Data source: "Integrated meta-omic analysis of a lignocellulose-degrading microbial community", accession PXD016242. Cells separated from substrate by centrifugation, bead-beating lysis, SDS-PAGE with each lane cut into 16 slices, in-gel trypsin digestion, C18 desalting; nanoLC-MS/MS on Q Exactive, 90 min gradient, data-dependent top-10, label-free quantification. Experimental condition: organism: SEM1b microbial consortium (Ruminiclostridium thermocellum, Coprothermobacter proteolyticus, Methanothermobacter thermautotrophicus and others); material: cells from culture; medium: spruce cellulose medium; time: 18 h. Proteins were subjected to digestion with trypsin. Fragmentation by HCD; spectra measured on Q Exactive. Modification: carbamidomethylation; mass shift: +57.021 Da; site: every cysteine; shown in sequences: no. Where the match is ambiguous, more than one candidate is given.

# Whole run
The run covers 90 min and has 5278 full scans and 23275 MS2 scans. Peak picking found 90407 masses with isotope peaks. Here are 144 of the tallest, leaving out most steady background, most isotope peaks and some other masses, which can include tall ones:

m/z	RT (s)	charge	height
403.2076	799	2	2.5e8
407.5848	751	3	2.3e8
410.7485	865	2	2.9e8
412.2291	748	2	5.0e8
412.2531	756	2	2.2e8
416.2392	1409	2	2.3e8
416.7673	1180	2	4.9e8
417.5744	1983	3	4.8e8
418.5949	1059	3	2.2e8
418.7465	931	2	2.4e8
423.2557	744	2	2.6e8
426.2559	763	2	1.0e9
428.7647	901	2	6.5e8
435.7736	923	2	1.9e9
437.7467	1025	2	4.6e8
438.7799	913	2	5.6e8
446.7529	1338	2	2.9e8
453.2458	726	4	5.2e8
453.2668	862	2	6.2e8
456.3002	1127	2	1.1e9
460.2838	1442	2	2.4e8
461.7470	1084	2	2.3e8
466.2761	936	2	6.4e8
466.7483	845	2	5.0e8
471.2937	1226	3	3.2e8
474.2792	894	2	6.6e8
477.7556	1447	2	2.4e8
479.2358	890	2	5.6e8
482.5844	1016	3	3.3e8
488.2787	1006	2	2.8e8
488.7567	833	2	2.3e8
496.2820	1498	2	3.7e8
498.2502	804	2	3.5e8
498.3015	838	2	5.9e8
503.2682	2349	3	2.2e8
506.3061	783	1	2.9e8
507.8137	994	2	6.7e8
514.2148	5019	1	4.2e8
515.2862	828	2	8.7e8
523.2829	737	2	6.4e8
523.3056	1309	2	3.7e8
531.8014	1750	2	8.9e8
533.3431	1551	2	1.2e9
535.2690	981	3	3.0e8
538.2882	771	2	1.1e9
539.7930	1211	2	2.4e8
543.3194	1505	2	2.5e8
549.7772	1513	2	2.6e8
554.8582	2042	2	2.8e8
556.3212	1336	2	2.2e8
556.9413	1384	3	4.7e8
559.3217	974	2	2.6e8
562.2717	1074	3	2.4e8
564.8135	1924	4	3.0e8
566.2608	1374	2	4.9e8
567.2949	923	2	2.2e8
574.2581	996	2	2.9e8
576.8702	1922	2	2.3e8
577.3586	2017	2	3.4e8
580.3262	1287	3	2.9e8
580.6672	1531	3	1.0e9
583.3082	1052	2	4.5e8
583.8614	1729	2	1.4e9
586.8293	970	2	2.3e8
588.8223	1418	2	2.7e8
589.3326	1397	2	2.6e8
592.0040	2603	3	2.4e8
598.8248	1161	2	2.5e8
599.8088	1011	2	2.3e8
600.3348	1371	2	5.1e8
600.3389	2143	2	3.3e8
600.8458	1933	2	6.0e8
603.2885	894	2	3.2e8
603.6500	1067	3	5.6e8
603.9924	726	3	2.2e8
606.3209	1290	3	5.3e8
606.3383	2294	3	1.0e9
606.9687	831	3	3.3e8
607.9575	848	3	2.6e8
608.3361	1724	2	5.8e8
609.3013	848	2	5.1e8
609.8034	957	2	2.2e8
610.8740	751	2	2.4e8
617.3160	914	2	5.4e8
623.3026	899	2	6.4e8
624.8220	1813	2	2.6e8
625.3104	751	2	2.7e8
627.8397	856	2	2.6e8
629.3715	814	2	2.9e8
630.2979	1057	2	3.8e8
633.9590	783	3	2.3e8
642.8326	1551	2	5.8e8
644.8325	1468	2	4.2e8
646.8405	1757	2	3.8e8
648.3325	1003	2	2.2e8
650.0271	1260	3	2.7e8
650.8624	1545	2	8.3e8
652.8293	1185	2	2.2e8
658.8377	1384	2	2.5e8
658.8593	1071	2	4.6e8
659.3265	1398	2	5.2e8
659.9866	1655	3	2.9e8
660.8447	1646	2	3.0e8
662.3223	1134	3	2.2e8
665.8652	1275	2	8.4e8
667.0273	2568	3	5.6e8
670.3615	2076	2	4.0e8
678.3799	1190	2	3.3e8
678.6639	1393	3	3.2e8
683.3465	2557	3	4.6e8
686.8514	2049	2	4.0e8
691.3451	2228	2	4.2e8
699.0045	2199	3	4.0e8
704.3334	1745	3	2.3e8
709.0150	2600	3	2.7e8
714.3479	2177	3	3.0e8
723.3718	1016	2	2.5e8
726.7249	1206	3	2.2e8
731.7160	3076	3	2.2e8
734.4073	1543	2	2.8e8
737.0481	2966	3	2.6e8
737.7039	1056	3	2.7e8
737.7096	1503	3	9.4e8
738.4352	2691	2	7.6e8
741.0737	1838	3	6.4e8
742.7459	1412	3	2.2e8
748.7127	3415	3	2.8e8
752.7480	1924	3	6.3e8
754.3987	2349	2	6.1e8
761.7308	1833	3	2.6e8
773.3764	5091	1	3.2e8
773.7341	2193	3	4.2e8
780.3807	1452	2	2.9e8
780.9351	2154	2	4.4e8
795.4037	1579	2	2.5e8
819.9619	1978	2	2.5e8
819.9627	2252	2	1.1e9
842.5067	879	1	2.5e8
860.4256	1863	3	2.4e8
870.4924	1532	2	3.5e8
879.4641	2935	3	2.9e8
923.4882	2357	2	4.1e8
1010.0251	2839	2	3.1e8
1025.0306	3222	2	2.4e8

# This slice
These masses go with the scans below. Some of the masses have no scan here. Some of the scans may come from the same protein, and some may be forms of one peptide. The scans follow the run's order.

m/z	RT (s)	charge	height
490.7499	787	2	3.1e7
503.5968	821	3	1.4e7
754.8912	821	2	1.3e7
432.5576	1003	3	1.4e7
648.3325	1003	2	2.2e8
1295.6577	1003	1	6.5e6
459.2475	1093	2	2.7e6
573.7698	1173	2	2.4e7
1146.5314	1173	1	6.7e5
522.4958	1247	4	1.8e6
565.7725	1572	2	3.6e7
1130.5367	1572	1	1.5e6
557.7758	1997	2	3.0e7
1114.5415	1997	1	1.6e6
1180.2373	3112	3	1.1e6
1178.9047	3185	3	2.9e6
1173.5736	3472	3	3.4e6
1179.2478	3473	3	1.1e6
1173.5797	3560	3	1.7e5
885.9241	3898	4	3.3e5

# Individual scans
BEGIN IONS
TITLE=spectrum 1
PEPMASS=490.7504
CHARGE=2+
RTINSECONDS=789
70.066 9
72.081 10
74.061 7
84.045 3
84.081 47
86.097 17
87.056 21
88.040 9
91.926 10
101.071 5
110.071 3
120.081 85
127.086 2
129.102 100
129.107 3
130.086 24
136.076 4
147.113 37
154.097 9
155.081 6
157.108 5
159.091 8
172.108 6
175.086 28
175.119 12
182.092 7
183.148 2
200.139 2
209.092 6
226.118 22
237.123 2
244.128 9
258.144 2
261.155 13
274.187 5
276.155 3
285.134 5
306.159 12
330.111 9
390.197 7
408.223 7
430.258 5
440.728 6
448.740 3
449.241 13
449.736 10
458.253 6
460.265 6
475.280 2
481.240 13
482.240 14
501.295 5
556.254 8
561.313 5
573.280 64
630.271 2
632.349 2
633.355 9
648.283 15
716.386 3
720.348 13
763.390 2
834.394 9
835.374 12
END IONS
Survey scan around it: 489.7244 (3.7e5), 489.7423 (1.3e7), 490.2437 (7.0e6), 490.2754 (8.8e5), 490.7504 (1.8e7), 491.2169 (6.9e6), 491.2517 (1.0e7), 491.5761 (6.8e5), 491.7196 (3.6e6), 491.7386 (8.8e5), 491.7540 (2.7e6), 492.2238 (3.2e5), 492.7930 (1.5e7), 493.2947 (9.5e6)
Sequence: RLGMDFNK
Conf.: 0.98
From: Glutamate dehydrogenase (COPRO5265_0158, B5Y6Y1, Coprothermobacter proteolyticus)
Interpreted peaks: 147.11 -> y1 | 261.16 -> y2 | 408.22 -> y3 | 458.25 -> b4 | 573.28 -> b5 | 720.35 -> b6 | 834.39 -> b7 | 129.10 -> y1-H2O | 130.09 -> y1-NH3 | 244.13 -> y2-NH3 | 556.25 -> b5-NH3 | 430.26 -> a4 | 482.24 -> parent-NH3 2+ | 84.08 -> imm. K-NH3 | 86.10 -> imm. L/I | 87.06 -> imm. N | 88.04 -> imm. D | 120.08 -> imm. F

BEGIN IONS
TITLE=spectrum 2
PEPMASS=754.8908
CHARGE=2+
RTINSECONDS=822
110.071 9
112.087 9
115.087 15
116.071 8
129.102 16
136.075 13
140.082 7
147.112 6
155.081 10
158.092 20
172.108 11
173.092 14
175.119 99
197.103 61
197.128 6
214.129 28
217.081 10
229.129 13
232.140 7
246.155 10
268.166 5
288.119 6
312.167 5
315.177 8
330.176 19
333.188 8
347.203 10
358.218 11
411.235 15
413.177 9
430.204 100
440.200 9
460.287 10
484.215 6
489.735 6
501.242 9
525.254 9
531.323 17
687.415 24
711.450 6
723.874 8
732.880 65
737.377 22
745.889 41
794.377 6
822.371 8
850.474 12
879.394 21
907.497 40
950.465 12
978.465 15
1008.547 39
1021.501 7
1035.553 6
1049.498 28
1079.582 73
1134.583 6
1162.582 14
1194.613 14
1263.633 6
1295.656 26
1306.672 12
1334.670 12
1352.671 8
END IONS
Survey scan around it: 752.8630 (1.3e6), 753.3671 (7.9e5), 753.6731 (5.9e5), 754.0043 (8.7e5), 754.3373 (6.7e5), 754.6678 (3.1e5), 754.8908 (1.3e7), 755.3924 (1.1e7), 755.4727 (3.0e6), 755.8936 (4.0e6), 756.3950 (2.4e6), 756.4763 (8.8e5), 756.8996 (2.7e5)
Sequence: GRTDATGYGVALTAR
Conf.: 0.99
From: Glutamate dehydrogenase (COPRO5265_0158, B5Y6Y1, Coprothermobacter proteolyticus)
Interpreted peaks: 175.12 -> y1 | 246.16 -> y2 | 347.20 -> y3 | 460.29 -> y4 | 531.32 -> y5 | 687.42 -> y7 | 850.47 -> y8 | 907.50 -> y9 | 1008.55 -> y10 | 1079.58 -> y11 | 1194.61 -> y12 | 1295.66 -> y13 | 214.13 -> b2 | 315.18 -> b3 | 430.20 -> b4 | 501.24 -> b5 | 822.37 -> b8 | 879.39 -> b9 | 440.20 -> b9 2+ | 978.47 -> b10 | 489.74 -> b10 2+ | 1049.50 -> b11 | 525.25 -> b11 2+ | 1162.58 -> b12 | 1263.63 -> b13 | 1334.67 -> b14 | 158.09 -> y1-NH3 | 229.13 -> y2-NH3 | 330.18 -> y3-NH3 | 197.10 -> b2-NH3 | 413.18 -> b4-NH3 | 484.22 -> b5-NH3 | 794.38 -> a8 | 950.47 -> a10 | 1021.50 -> a11 | 1134.58 -> a12 | 1306.67 -> a14 | 745.89 -> parent-H2O 2+ | 155.08 -> AT-H2O internal | 173.09 -> AT internal | 217.08 -> TD internal | 288.12 -> TDA internal | 112.09 -> imm. R-NH3 | 136.08 -> imm. Y

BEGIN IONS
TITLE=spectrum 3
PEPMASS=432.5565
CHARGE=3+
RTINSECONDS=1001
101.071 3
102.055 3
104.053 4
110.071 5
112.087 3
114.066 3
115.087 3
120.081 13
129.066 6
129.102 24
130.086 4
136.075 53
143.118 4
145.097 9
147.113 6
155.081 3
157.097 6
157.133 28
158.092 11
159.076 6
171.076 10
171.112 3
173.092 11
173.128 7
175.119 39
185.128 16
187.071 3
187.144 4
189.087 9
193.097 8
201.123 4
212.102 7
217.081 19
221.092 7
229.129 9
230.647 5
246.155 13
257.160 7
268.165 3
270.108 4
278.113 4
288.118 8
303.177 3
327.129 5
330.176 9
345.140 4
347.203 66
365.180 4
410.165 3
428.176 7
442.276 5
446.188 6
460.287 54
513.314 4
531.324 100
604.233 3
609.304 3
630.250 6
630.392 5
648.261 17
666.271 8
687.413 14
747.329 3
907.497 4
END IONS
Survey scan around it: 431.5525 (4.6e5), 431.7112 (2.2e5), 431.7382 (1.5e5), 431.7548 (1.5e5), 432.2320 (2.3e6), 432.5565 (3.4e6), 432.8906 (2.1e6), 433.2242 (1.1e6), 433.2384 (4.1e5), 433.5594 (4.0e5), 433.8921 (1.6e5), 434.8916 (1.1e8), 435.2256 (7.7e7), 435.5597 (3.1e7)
Relative to scan 2, the neutral mass is about 213.12 Da lighter. Shared peaks include scan 2's y1, y2, y3, y4, y5, y7 and y9. Moved by the same mass: scan 2's b4 to 217.08 (b2 here), b5 to 288.12 (b3 here), b9 to 666.27 (b7 here).
Sequence: TDATGYGVALTAR
Conf.: 0.99
From: Glutamate dehydrogenase (COPRO5265_0158, B5Y6Y1, Coprothermobacter proteolyticus)
Interpreted peaks: 175.12 -> y1 | 246.16 -> y2 | 347.20 -> y3 | 460.29 -> y4 | 230.65 -> y4 2+ | 531.32 -> y5 | 630.39 -> y6 | 687.41 -> y7 | 907.50 -> y9 | 217.08 -> b2 | 288.12 -> b3 | 446.19 -> b5 | 666.27 -> b7 | 158.09 -> y1-NH3 | 229.13 -> y2-NH3 | 330.18 -> y3-NH3 | 442.28 -> y4-H2O | 513.31 -> y5-H2O | 257.16 -> y5-H2O 2+ | 270.11 -> b3-H2O | 428.18 -> b5-H2O | 648.26 -> b7-H2O | 747.33 -> b8-H2O | 189.09 -> a2 | 129.10 -> GV-CO internal | 143.12 -> VA-CO internal | 145.10 -> AT-CO internal | 155.08 -> AT-H2O internal | 157.10 -> GV internal | 157.13 -> AL-CO internal | 159.08 -> TG internal | 171.11 -> VA internal | 173.09 -> AT internal | 185.13 -> AL internal | 187.07 -> DA internal | 193.10 -> GY-CO internal | 221.09 -> GY internal | 278.11 -> GYG internal | 345.14 -> DATG internal | 112.09 -> imm. R-NH3 | 136.08 -> imm. Y

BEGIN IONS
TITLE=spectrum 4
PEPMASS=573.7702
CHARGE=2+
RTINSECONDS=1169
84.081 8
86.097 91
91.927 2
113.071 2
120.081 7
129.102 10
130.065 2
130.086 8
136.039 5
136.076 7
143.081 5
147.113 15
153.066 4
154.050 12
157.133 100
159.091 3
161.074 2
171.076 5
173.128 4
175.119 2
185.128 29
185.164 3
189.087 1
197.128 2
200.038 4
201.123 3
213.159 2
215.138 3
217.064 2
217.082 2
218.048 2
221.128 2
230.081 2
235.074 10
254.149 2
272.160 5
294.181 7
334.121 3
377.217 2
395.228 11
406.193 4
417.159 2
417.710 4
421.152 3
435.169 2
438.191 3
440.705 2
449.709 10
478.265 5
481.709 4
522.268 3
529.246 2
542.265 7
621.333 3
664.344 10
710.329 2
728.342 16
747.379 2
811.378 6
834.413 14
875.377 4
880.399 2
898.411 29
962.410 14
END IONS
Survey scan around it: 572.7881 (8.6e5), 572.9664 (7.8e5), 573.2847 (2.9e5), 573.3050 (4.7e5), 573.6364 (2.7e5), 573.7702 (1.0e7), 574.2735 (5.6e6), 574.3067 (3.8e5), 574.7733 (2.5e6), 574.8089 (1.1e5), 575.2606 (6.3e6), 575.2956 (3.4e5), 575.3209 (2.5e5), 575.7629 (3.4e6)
Sequence: ALSM[Oxidation]WM[Oxidation]TFK
Conf.: 0.99
From: Glutamate dehydrogenase (COPRO5265_0158, B5Y6Y1, Coprothermobacter proteolyticus)
Interpreted peaks: 147.11 -> y1 | 294.18 -> y2 | 395.23 -> y3 | 542.27 -> y4 | 728.34 -> y5 | 875.38 -> y6 | 438.19 -> y6 2+ | 962.41 -> y7 | 481.71 -> y7 2+ | 185.13 -> b2 | 272.16 -> b3 | 129.10 -> y1-H2O | 130.09 -> y1-NH3 | 377.22 -> y3-H2O | 478.27 -> y4-CH4SO | 664.34 -> y5-CH4SO | 710.33 -> y5-H2O | 811.38 -> y6-CH4SO | 406.19 -> y6-CH4SO 2+ | 898.41 -> y7-CH4SO | 449.71 -> y7-CH4SO 2+ | 529.25 -> y8-H2O 2+ | 254.15 -> b3-H2O | 157.13 -> a2 | 173.13 -> LS-CO internal | 201.12 -> LS internal | 217.06 -> SM[Oxidation]-H2O internal | 235.07 -> SM[Oxidation] internal | 334.12 -> M[Oxidation]W internal | 417.16 -> WM[Oxidation]T-H2O internal | 421.15 -> SM[Oxidation]W internal | 435.17 -> WM[Oxidation]T internal | 84.08 -> imm. K-NH3 | 86.10 -> imm. L/I | 120.08 -> imm. F | 159.09 -> imm. W

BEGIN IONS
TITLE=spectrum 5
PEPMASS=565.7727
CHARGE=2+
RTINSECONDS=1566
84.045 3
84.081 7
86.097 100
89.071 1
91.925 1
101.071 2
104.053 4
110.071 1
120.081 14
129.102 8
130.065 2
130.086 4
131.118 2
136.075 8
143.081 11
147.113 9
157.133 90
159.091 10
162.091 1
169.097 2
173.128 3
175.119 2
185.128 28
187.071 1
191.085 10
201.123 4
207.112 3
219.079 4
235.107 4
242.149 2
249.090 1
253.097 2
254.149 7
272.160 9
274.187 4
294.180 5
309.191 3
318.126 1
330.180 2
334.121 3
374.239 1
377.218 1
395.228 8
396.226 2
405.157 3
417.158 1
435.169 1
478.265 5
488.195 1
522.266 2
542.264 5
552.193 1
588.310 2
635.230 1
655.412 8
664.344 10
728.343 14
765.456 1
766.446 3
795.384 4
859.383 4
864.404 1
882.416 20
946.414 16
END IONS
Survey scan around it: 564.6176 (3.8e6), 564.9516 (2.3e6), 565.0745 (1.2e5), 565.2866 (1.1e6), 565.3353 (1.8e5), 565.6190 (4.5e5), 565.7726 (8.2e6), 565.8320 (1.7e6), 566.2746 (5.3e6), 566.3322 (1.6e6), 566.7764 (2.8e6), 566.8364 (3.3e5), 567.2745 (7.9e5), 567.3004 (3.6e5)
Against scan 4, this peptide measures about 16.00 Da lighter. The peaks in common include that scan's b2, b3, y1, y2, y3, y4 and y5. Moved by the same mass: scan 4's y6 to 859.38, y7 to 946.41.
Sequence: ALSMWM[Oxidation]TFK
Conf.: 0.99
From: Glutamate dehydrogenase (COPRO5265_0158, B5Y6Y1, Coprothermobacter proteolyticus)
Interpreted peaks: 147.11 -> y1 | 294.18 -> y2 | 395.23 -> y3 | 542.26 -> y4 | 728.34 -> y5 | 859.38 -> y6 | 946.41 -> y7 | 185.13 -> b2 | 272.16 -> b3 | 129.10 -> y1-H2O | 130.09 -> y1-NH3 | 377.22 -> y3-H2O | 478.27 -> y4-CH4SO | 664.34 -> y5-CH4SO | 795.38 -> y6-CH4SO | 882.42 -> y7-CH4SO | 254.15 -> b3-H2O | 157.13 -> a2 | 173.13 -> LS-CO internal | 191.09 -> SM-CO internal | 201.12 -> LS internal | 219.08 -> SM internal | 249.09 -> M[Oxidation]T internal | 318.13 -> MW internal | 334.12 -> WM[Oxidation] internal | 405.16 -> SMW internal | 417.16 -> WM[Oxidation]T-H2O internal | 435.17 -> WM[Oxidation]T internal | 552.19 -> SMWM[Oxidation] internal | 84.08 -> imm. K-NH3 | 86.10 -> imm. L/I | 104.05 -> imm. M | 120.08 -> imm. F | 159.09 -> imm. W

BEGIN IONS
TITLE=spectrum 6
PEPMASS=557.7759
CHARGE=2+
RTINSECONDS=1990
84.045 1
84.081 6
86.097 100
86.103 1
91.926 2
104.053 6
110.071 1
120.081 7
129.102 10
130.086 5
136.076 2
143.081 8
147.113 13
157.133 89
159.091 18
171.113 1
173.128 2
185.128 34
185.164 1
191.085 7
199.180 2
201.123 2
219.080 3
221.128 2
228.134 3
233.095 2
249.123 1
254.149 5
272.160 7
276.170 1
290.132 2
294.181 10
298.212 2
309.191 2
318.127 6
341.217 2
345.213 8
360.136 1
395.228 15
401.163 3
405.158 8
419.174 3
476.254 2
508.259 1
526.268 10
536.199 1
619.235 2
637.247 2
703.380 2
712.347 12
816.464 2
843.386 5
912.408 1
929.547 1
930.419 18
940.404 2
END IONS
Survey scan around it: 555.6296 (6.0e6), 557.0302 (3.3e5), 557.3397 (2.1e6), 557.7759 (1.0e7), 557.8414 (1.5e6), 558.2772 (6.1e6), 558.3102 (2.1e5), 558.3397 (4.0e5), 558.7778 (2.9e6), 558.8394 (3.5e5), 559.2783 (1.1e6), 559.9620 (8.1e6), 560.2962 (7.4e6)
Relative to scan 5, this peptide measures about 15.99 Da lighter. Shared peaks include scan 5's b2, b3, y1, y2 and y3. Moved by the same mass: scan 5's y4 to 526.27, y5 to 712.35, y6 to 843.39, y7 to 930.42.
Sequence: ALSMWMTFK
Conf.: 0.99
From: Glutamate dehydrogenase (COPRO5265_0158, B5Y6Y1, Coprothermobacter proteolyticus)
Interpreted peaks: 147.11 -> y1 | 294.18 -> y2 | 395.23 -> y3 | 526.27 -> y4 | 712.35 -> y5 | 843.39 -> y6 | 930.42 -> y7 | 185.13 -> b2 | 272.16 -> b3 | 129.10 -> y1-H2O | 130.09 -> y1-NH3 | 276.17 -> y2-H2O | 508.26 -> y4-H2O | 912.41 -> y7-H2O | 254.15 -> b3-H2O | 157.13 -> a2 | 173.13 -> LS-CO internal | 191.09 -> SM-CO internal | 201.12 -> LS internal | 219.08 -> SM internal | 221.13 -> TF-CO internal | 233.10 -> MT internal | 249.12 -> TF internal | 290.13 -> MW-CO internal | 318.13 -> MW internal | 401.16 -> WMT-H2O internal | 405.16 -> SMW internal | 419.17 -> WMT internal | 536.20 -> SMWM internal | 84.08 -> imm. K-NH3 | 86.10 -> imm. L/I | 104.05 -> imm. M | 120.08 -> imm. F | 159.09 -> imm. W
Probable second peptide in the scan: IAILNLMPTK/2 at m/z 557.34, with 298.21 -> b3 | 345.21 -> y3 | 476.25 -> y4 | 703.38 -> y6 | 816.46 -> y7 | 929.55 -> y8

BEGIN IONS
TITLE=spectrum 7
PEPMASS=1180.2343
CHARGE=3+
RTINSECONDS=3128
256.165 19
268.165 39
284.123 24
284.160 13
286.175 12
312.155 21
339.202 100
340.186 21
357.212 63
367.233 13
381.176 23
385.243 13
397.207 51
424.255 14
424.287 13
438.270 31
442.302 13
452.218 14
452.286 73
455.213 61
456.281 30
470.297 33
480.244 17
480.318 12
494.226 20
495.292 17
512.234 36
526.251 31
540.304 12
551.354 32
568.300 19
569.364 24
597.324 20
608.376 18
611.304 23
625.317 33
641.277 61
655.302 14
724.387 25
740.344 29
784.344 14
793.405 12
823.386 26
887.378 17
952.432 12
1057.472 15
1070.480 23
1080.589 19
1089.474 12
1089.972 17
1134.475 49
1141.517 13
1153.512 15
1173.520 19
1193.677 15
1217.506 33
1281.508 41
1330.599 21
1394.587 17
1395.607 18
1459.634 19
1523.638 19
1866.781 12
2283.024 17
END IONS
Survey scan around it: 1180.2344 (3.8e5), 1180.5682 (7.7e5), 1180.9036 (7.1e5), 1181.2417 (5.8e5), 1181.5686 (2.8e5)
Sequence: no peptide assigned

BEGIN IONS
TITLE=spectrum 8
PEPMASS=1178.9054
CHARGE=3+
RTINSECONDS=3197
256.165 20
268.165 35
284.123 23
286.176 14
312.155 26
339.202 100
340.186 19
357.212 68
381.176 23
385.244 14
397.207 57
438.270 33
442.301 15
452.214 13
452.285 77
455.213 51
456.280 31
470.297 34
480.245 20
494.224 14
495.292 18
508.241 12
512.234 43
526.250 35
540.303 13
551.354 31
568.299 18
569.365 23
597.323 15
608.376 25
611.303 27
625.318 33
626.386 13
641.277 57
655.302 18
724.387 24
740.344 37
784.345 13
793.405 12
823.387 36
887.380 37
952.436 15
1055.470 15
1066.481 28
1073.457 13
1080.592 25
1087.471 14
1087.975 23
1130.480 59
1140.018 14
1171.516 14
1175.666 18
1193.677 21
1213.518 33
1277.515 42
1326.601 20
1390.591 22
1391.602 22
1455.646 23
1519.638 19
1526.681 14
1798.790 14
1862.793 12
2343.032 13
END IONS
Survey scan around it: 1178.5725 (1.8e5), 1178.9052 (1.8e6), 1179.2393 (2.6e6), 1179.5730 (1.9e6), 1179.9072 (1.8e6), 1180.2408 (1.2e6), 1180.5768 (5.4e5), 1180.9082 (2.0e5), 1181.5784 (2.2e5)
Sequence: AIATIVGPELDIPAPDVGTN[Deamidated]AEIMAWM[Oxidation]VDEYSK picked at isotope +1
Conf.: 0.75
Next best: AIATIVGPELDIPAPDVGTNAEIMAWM[Oxidation]VDEYSK picked at isotope +2, 0.10
From: Glutamate dehydrogenase (COPRO5265_0158, B5Y6Y1, Coprothermobacter proteolyticus)
Interpreted peaks (first sequence): 397.21 -> y3 | 526.25 -> y4 | 641.28 -> y5 | 740.34 -> y6 | 887.38 -> y7 | 1073.46 -> y8 | 256.17 -> b3 | 357.21 -> b4 | 470.30 -> b5 | 569.37 -> b6 | 626.39 -> b7 | 1080.59 -> b11 | 1193.68 -> b12 | 508.24 -> y4-H2O | 823.39 -> y7-CH4SO | 339.20 -> b4-H2O | 452.29 -> b5-H2O | 551.35 -> b6-H2O | 608.38 -> b7-H2O | 1175.67 -> b12-H2O | 442.30 -> a5 | 268.17 -> IAT-H2O internal | 284.12 -> GPE internal | 286.18 -> IAT internal | 312.16 -> PDV internal | 340.19 -> PEL internal | 381.18 -> PAPD internal | 385.24 -> ATIV internal | 455.21 -> PELD internal | 480.25 -> PAPDV internal | 568.30 -> PELDI internal

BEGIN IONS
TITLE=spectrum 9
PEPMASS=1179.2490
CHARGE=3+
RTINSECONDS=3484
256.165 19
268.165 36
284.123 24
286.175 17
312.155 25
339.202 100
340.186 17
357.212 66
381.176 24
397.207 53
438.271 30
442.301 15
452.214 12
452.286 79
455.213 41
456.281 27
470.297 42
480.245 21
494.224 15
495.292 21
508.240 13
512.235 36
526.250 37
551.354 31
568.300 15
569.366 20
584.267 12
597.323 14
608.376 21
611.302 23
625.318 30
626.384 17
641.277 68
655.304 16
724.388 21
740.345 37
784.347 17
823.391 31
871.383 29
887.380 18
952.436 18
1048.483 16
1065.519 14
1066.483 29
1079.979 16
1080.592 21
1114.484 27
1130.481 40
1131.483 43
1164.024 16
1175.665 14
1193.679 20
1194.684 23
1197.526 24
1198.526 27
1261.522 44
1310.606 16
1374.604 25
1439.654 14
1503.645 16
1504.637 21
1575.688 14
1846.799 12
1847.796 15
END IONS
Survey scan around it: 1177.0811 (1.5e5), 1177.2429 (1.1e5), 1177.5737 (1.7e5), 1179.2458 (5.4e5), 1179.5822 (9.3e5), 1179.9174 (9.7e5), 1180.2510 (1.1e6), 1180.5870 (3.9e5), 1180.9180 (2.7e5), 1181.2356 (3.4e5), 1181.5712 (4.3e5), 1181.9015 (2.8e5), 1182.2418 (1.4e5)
Sequence: AIATIVGPELDIPAPDVGTNAEIM[Oxidation]AWMVDEYSK picked at isotope +3
Conf.: 0.60
Next best: AIATIVGPELDIPAPDVGTNAEIMAWM[Oxidation]VDEYSK picked at isotope +3, 0.25
From: Glutamate dehydrogenase (COPRO5265_0158, B5Y6Y1, Coprothermobacter proteolyticus)
Interpreted peaks (first sequence): 397.21 -> y3 | 526.25 -> y4 | 641.28 -> y5 | 740.35 -> y6 | 871.38 -> y7 | 256.17 -> b3 | 357.21 -> b4 | 470.30 -> b5 | 569.37 -> b6 | 626.38 -> b7 | 1080.59 -> b11 | 1193.68 -> b12 | 508.24 -> y4-H2O | 339.20 -> b4-H2O | 452.29 -> b5-H2O | 551.35 -> b6-H2O | 608.38 -> b7-H2O | 1175.67 -> b12-H2O | 442.30 -> a5 | 268.17 -> IAT-H2O internal | 284.12 -> GPE internal | 286.18 -> IAT internal | 312.16 -> PDV internal | 340.19 -> PEL internal | 381.18 -> PAPD internal | 455.21 -> PELD internal | 480.25 -> PAPDV internal | 568.30 -> PELDI internal | 584.27 -> PDVGTN internal | 1194.68 -> b12 isotope

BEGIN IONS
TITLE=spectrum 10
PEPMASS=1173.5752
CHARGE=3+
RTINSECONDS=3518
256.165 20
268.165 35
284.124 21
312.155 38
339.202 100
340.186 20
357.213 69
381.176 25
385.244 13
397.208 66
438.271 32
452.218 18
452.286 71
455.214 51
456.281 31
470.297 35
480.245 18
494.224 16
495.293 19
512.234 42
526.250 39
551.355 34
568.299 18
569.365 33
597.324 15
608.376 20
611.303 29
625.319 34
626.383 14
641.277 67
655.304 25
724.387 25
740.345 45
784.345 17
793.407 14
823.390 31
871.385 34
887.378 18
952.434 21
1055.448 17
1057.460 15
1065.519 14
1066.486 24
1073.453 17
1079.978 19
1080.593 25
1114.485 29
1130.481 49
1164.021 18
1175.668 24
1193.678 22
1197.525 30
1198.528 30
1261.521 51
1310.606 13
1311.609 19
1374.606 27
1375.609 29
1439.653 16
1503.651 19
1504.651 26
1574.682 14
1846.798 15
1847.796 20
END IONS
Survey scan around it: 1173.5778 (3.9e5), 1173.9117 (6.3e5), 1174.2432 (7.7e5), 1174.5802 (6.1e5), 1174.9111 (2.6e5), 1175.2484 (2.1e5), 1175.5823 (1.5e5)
Sequence: AIATIVGPELDIPAPDVGTN[Deamidated]AEIMAWMVDEYSK picked at isotope +1
Conf.: 0.80
Next best: AIATIVGPELDIPAPDVGTNAEIMAWMVDEYSK picked at isotope +2, 0.10
From: Glutamate dehydrogenase (COPRO5265_0158, B5Y6Y1, Coprothermobacter proteolyticus)
Interpreted peaks (first sequence): 397.21 -> y3 | 526.25 -> y4 | 641.28 -> y5 | 740.35 -> y6 | 871.39 -> y7 | 1057.46 -> y8 | 256.17 -> b3 | 357.21 -> b4 | 470.30 -> b5 | 569.37 -> b6 | 626.38 -> b7 | 1080.59 -> b11 | 1193.68 -> b12 | 339.20 -> b4-H2O | 452.29 -> b5-H2O | 551.36 -> b6-H2O | 608.38 -> b7-H2O | 1175.67 -> b12-H2O | 284.12 -> GPE internal | 312.16 -> PDV internal | 340.19 -> PEL internal | 381.18 -> PAPD internal | 385.24 -> ATIV internal | 455.21 -> PELD internal | 480.25 -> PAPDV internal | 568.30 -> PELDI internal

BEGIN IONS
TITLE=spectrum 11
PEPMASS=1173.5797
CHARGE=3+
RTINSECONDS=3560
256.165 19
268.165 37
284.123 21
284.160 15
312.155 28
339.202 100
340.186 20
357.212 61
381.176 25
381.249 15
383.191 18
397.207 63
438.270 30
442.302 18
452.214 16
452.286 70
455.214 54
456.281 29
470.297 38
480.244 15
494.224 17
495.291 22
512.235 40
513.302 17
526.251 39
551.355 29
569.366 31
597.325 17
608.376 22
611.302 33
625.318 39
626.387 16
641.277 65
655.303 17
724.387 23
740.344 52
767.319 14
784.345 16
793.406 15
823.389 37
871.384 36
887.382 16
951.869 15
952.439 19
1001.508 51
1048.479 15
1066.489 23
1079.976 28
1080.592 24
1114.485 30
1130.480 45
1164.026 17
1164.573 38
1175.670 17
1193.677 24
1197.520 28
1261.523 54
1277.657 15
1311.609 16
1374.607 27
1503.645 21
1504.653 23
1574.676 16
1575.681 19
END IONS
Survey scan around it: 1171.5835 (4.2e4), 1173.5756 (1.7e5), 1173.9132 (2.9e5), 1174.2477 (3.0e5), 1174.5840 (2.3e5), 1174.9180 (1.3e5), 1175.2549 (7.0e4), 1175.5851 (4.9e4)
Sequence: AIATIVGPELDIPAPDVGTNAEIMAWMVDEYSK picked at isotope +2
Conf.: 0.55
Next best: AIATIVGPELDIPAPDVGTN[Deamidated]AEIMAWMVDEYSK picked at isotope +1, 0.35
From: Glutamate dehydrogenase (COPRO5265_0158, B5Y6Y1, Coprothermobacter proteolyticus)
Interpreted peaks (first sequence): 397.21 -> y3 | 526.25 -> y4 | 641.28 -> y5 | 740.34 -> y6 | 871.38 -> y7 | 256.17 -> b3 | 357.21 -> b4 | 470.30 -> b5 | 569.37 -> b6 | 626.39 -> b7 | 1080.59 -> b11 | 1193.68 -> b12 | 339.20 -> b4-H2O | 452.29 -> b5-H2O | 551.36 -> b6-H2O | 608.38 -> b7-H2O | 1175.67 -> b12-H2O | 442.30 -> a5 | 284.12 -> GPE internal | 312.16 -> PDV internal | 340.19 -> PEL internal | 381.18 -> PAPD internal | 383.19 -> VGPE internal | 455.21 -> PELD internal | 480.24 -> PAPDV internal

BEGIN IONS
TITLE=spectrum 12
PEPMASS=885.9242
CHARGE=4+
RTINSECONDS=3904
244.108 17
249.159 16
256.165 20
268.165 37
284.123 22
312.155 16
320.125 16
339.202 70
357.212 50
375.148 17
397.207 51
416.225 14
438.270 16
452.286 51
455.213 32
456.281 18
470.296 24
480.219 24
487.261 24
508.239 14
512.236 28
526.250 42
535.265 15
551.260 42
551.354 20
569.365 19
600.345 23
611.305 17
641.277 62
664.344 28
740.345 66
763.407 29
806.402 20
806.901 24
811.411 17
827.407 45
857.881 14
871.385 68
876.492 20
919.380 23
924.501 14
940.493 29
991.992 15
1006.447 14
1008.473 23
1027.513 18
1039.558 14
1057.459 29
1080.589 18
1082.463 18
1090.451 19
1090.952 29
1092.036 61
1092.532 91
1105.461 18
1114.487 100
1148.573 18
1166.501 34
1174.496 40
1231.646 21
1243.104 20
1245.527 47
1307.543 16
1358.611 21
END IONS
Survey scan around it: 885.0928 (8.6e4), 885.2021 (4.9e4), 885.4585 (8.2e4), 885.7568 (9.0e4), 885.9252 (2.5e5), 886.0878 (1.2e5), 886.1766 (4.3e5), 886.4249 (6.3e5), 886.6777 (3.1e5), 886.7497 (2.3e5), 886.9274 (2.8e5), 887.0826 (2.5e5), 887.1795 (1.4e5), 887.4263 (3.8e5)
Sequence: AIATIVGPELDIPAPDVGTNAEIMAWMVDEYSK and an aluminium ion in place of three protons (+23.958 Da), position not fixed by the fragments
Conf.: 0.40
From: Glutamate dehydrogenase (COPRO5265_0158, B5Y6Y1, Coprothermobacter proteolyticus), if the peptide is right
Interpreted peaks: 397.21 -> y3 | 526.25 -> y4 | 641.28 -> y5 | 740.35 -> y6 | 871.39 -> y7 | 1057.46 -> y8 | 256.17 -> b3 | 357.21 -> b4 | 470.30 -> b5 | 569.37 -> b6 | 1080.59 -> b11 | 508.24 -> y4-H2O | 339.20 -> b4-H2O | 452.29 -> b5-H2O | 551.35 -> b6-H2O | 284.12 -> GPE internal | 312.16 -> PDV internal | 455.21 -> PELD internal

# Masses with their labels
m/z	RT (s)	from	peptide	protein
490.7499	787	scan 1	RLGMDFNK	Glutamate dehydrogenase (B5Y6Y1)
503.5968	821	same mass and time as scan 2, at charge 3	GRTDATGYGVALTAR	Glutamate dehydrogenase (B5Y6Y1)
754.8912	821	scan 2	GRTDATGYGVALTAR	Glutamate dehydrogenase (B5Y6Y1)
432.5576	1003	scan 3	TDATGYGVALTAR	Glutamate dehydrogenase (B5Y6Y1)
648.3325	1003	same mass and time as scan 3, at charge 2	TDATGYGVALTAR	Glutamate dehydrogenase (B5Y6Y1)
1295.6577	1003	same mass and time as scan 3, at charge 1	TDATGYGVALTAR	Glutamate dehydrogenase (B5Y6Y1)
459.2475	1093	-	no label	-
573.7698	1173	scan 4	ALSM[Oxidation]WM[Oxidation]TFK	Glutamate dehydrogenase (B5Y6Y1)
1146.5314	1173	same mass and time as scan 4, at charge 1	ALSM[Oxidation]WM[Oxidation]TFK	Glutamate dehydrogenase (B5Y6Y1)
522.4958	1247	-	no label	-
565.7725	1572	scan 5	ALSMWM[Oxidation]TFK	Glutamate dehydrogenase (B5Y6Y1)
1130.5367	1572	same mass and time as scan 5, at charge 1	ALSMWM[Oxidation]TFK	Glutamate dehydrogenase (B5Y6Y1)
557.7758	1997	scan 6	ALSMWMTFK	Glutamate dehydrogenase (B5Y6Y1)
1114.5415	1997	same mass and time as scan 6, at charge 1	ALSMWMTFK	Glutamate dehydrogenase (B5Y6Y1)
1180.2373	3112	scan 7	no label	-
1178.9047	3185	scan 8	AIATIVGPELDIPAPDVGTN[Deamidated]AEIMAWM[Oxidation]VDEYSK picked at isotope +1 (uncertain)	Glutamate dehydrogenase (B5Y6Y1)
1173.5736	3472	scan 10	AIATIVGPELDIPAPDVGTN[Deamidated]AEIMAWMVDEYSK picked at isotope +1 (uncertain)	Glutamate dehydrogenase (B5Y6Y1)
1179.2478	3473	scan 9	AIATIVGPELDIPAPDVGTNAEIM[Oxidation]AWMVDEYSK picked at isotope +3 (site uncertain)	Glutamate dehydrogenase (B5Y6Y1)
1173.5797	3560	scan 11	AIATIVGPELDIPAPDVGTNAEIMAWMVDEYSK picked at isotope +2 (uncertain)	Glutamate dehydrogenase (B5Y6Y1)
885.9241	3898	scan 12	AIATIVGPELDIPAPDVGTNAEIMAWMVDEYSK with an aluminium ion in place of three protons (+23.958 Da); the site is not settled (only a guess)	Glutamate dehydrogenase (B5Y6Y1), if the peptide is right

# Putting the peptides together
- Scans 1, 2, 3, 4, 5, 6, 8, 9, 10 and 11: 5 peptides of Glutamate dehydrogenase (COPRO5265_0158, B5Y6Y1, Coprothermobacter proteolyticus). These scans cover residues 87-95, 132-164, 186-200 and 205-212 of its 416 residues. Scan 12 may belong here too.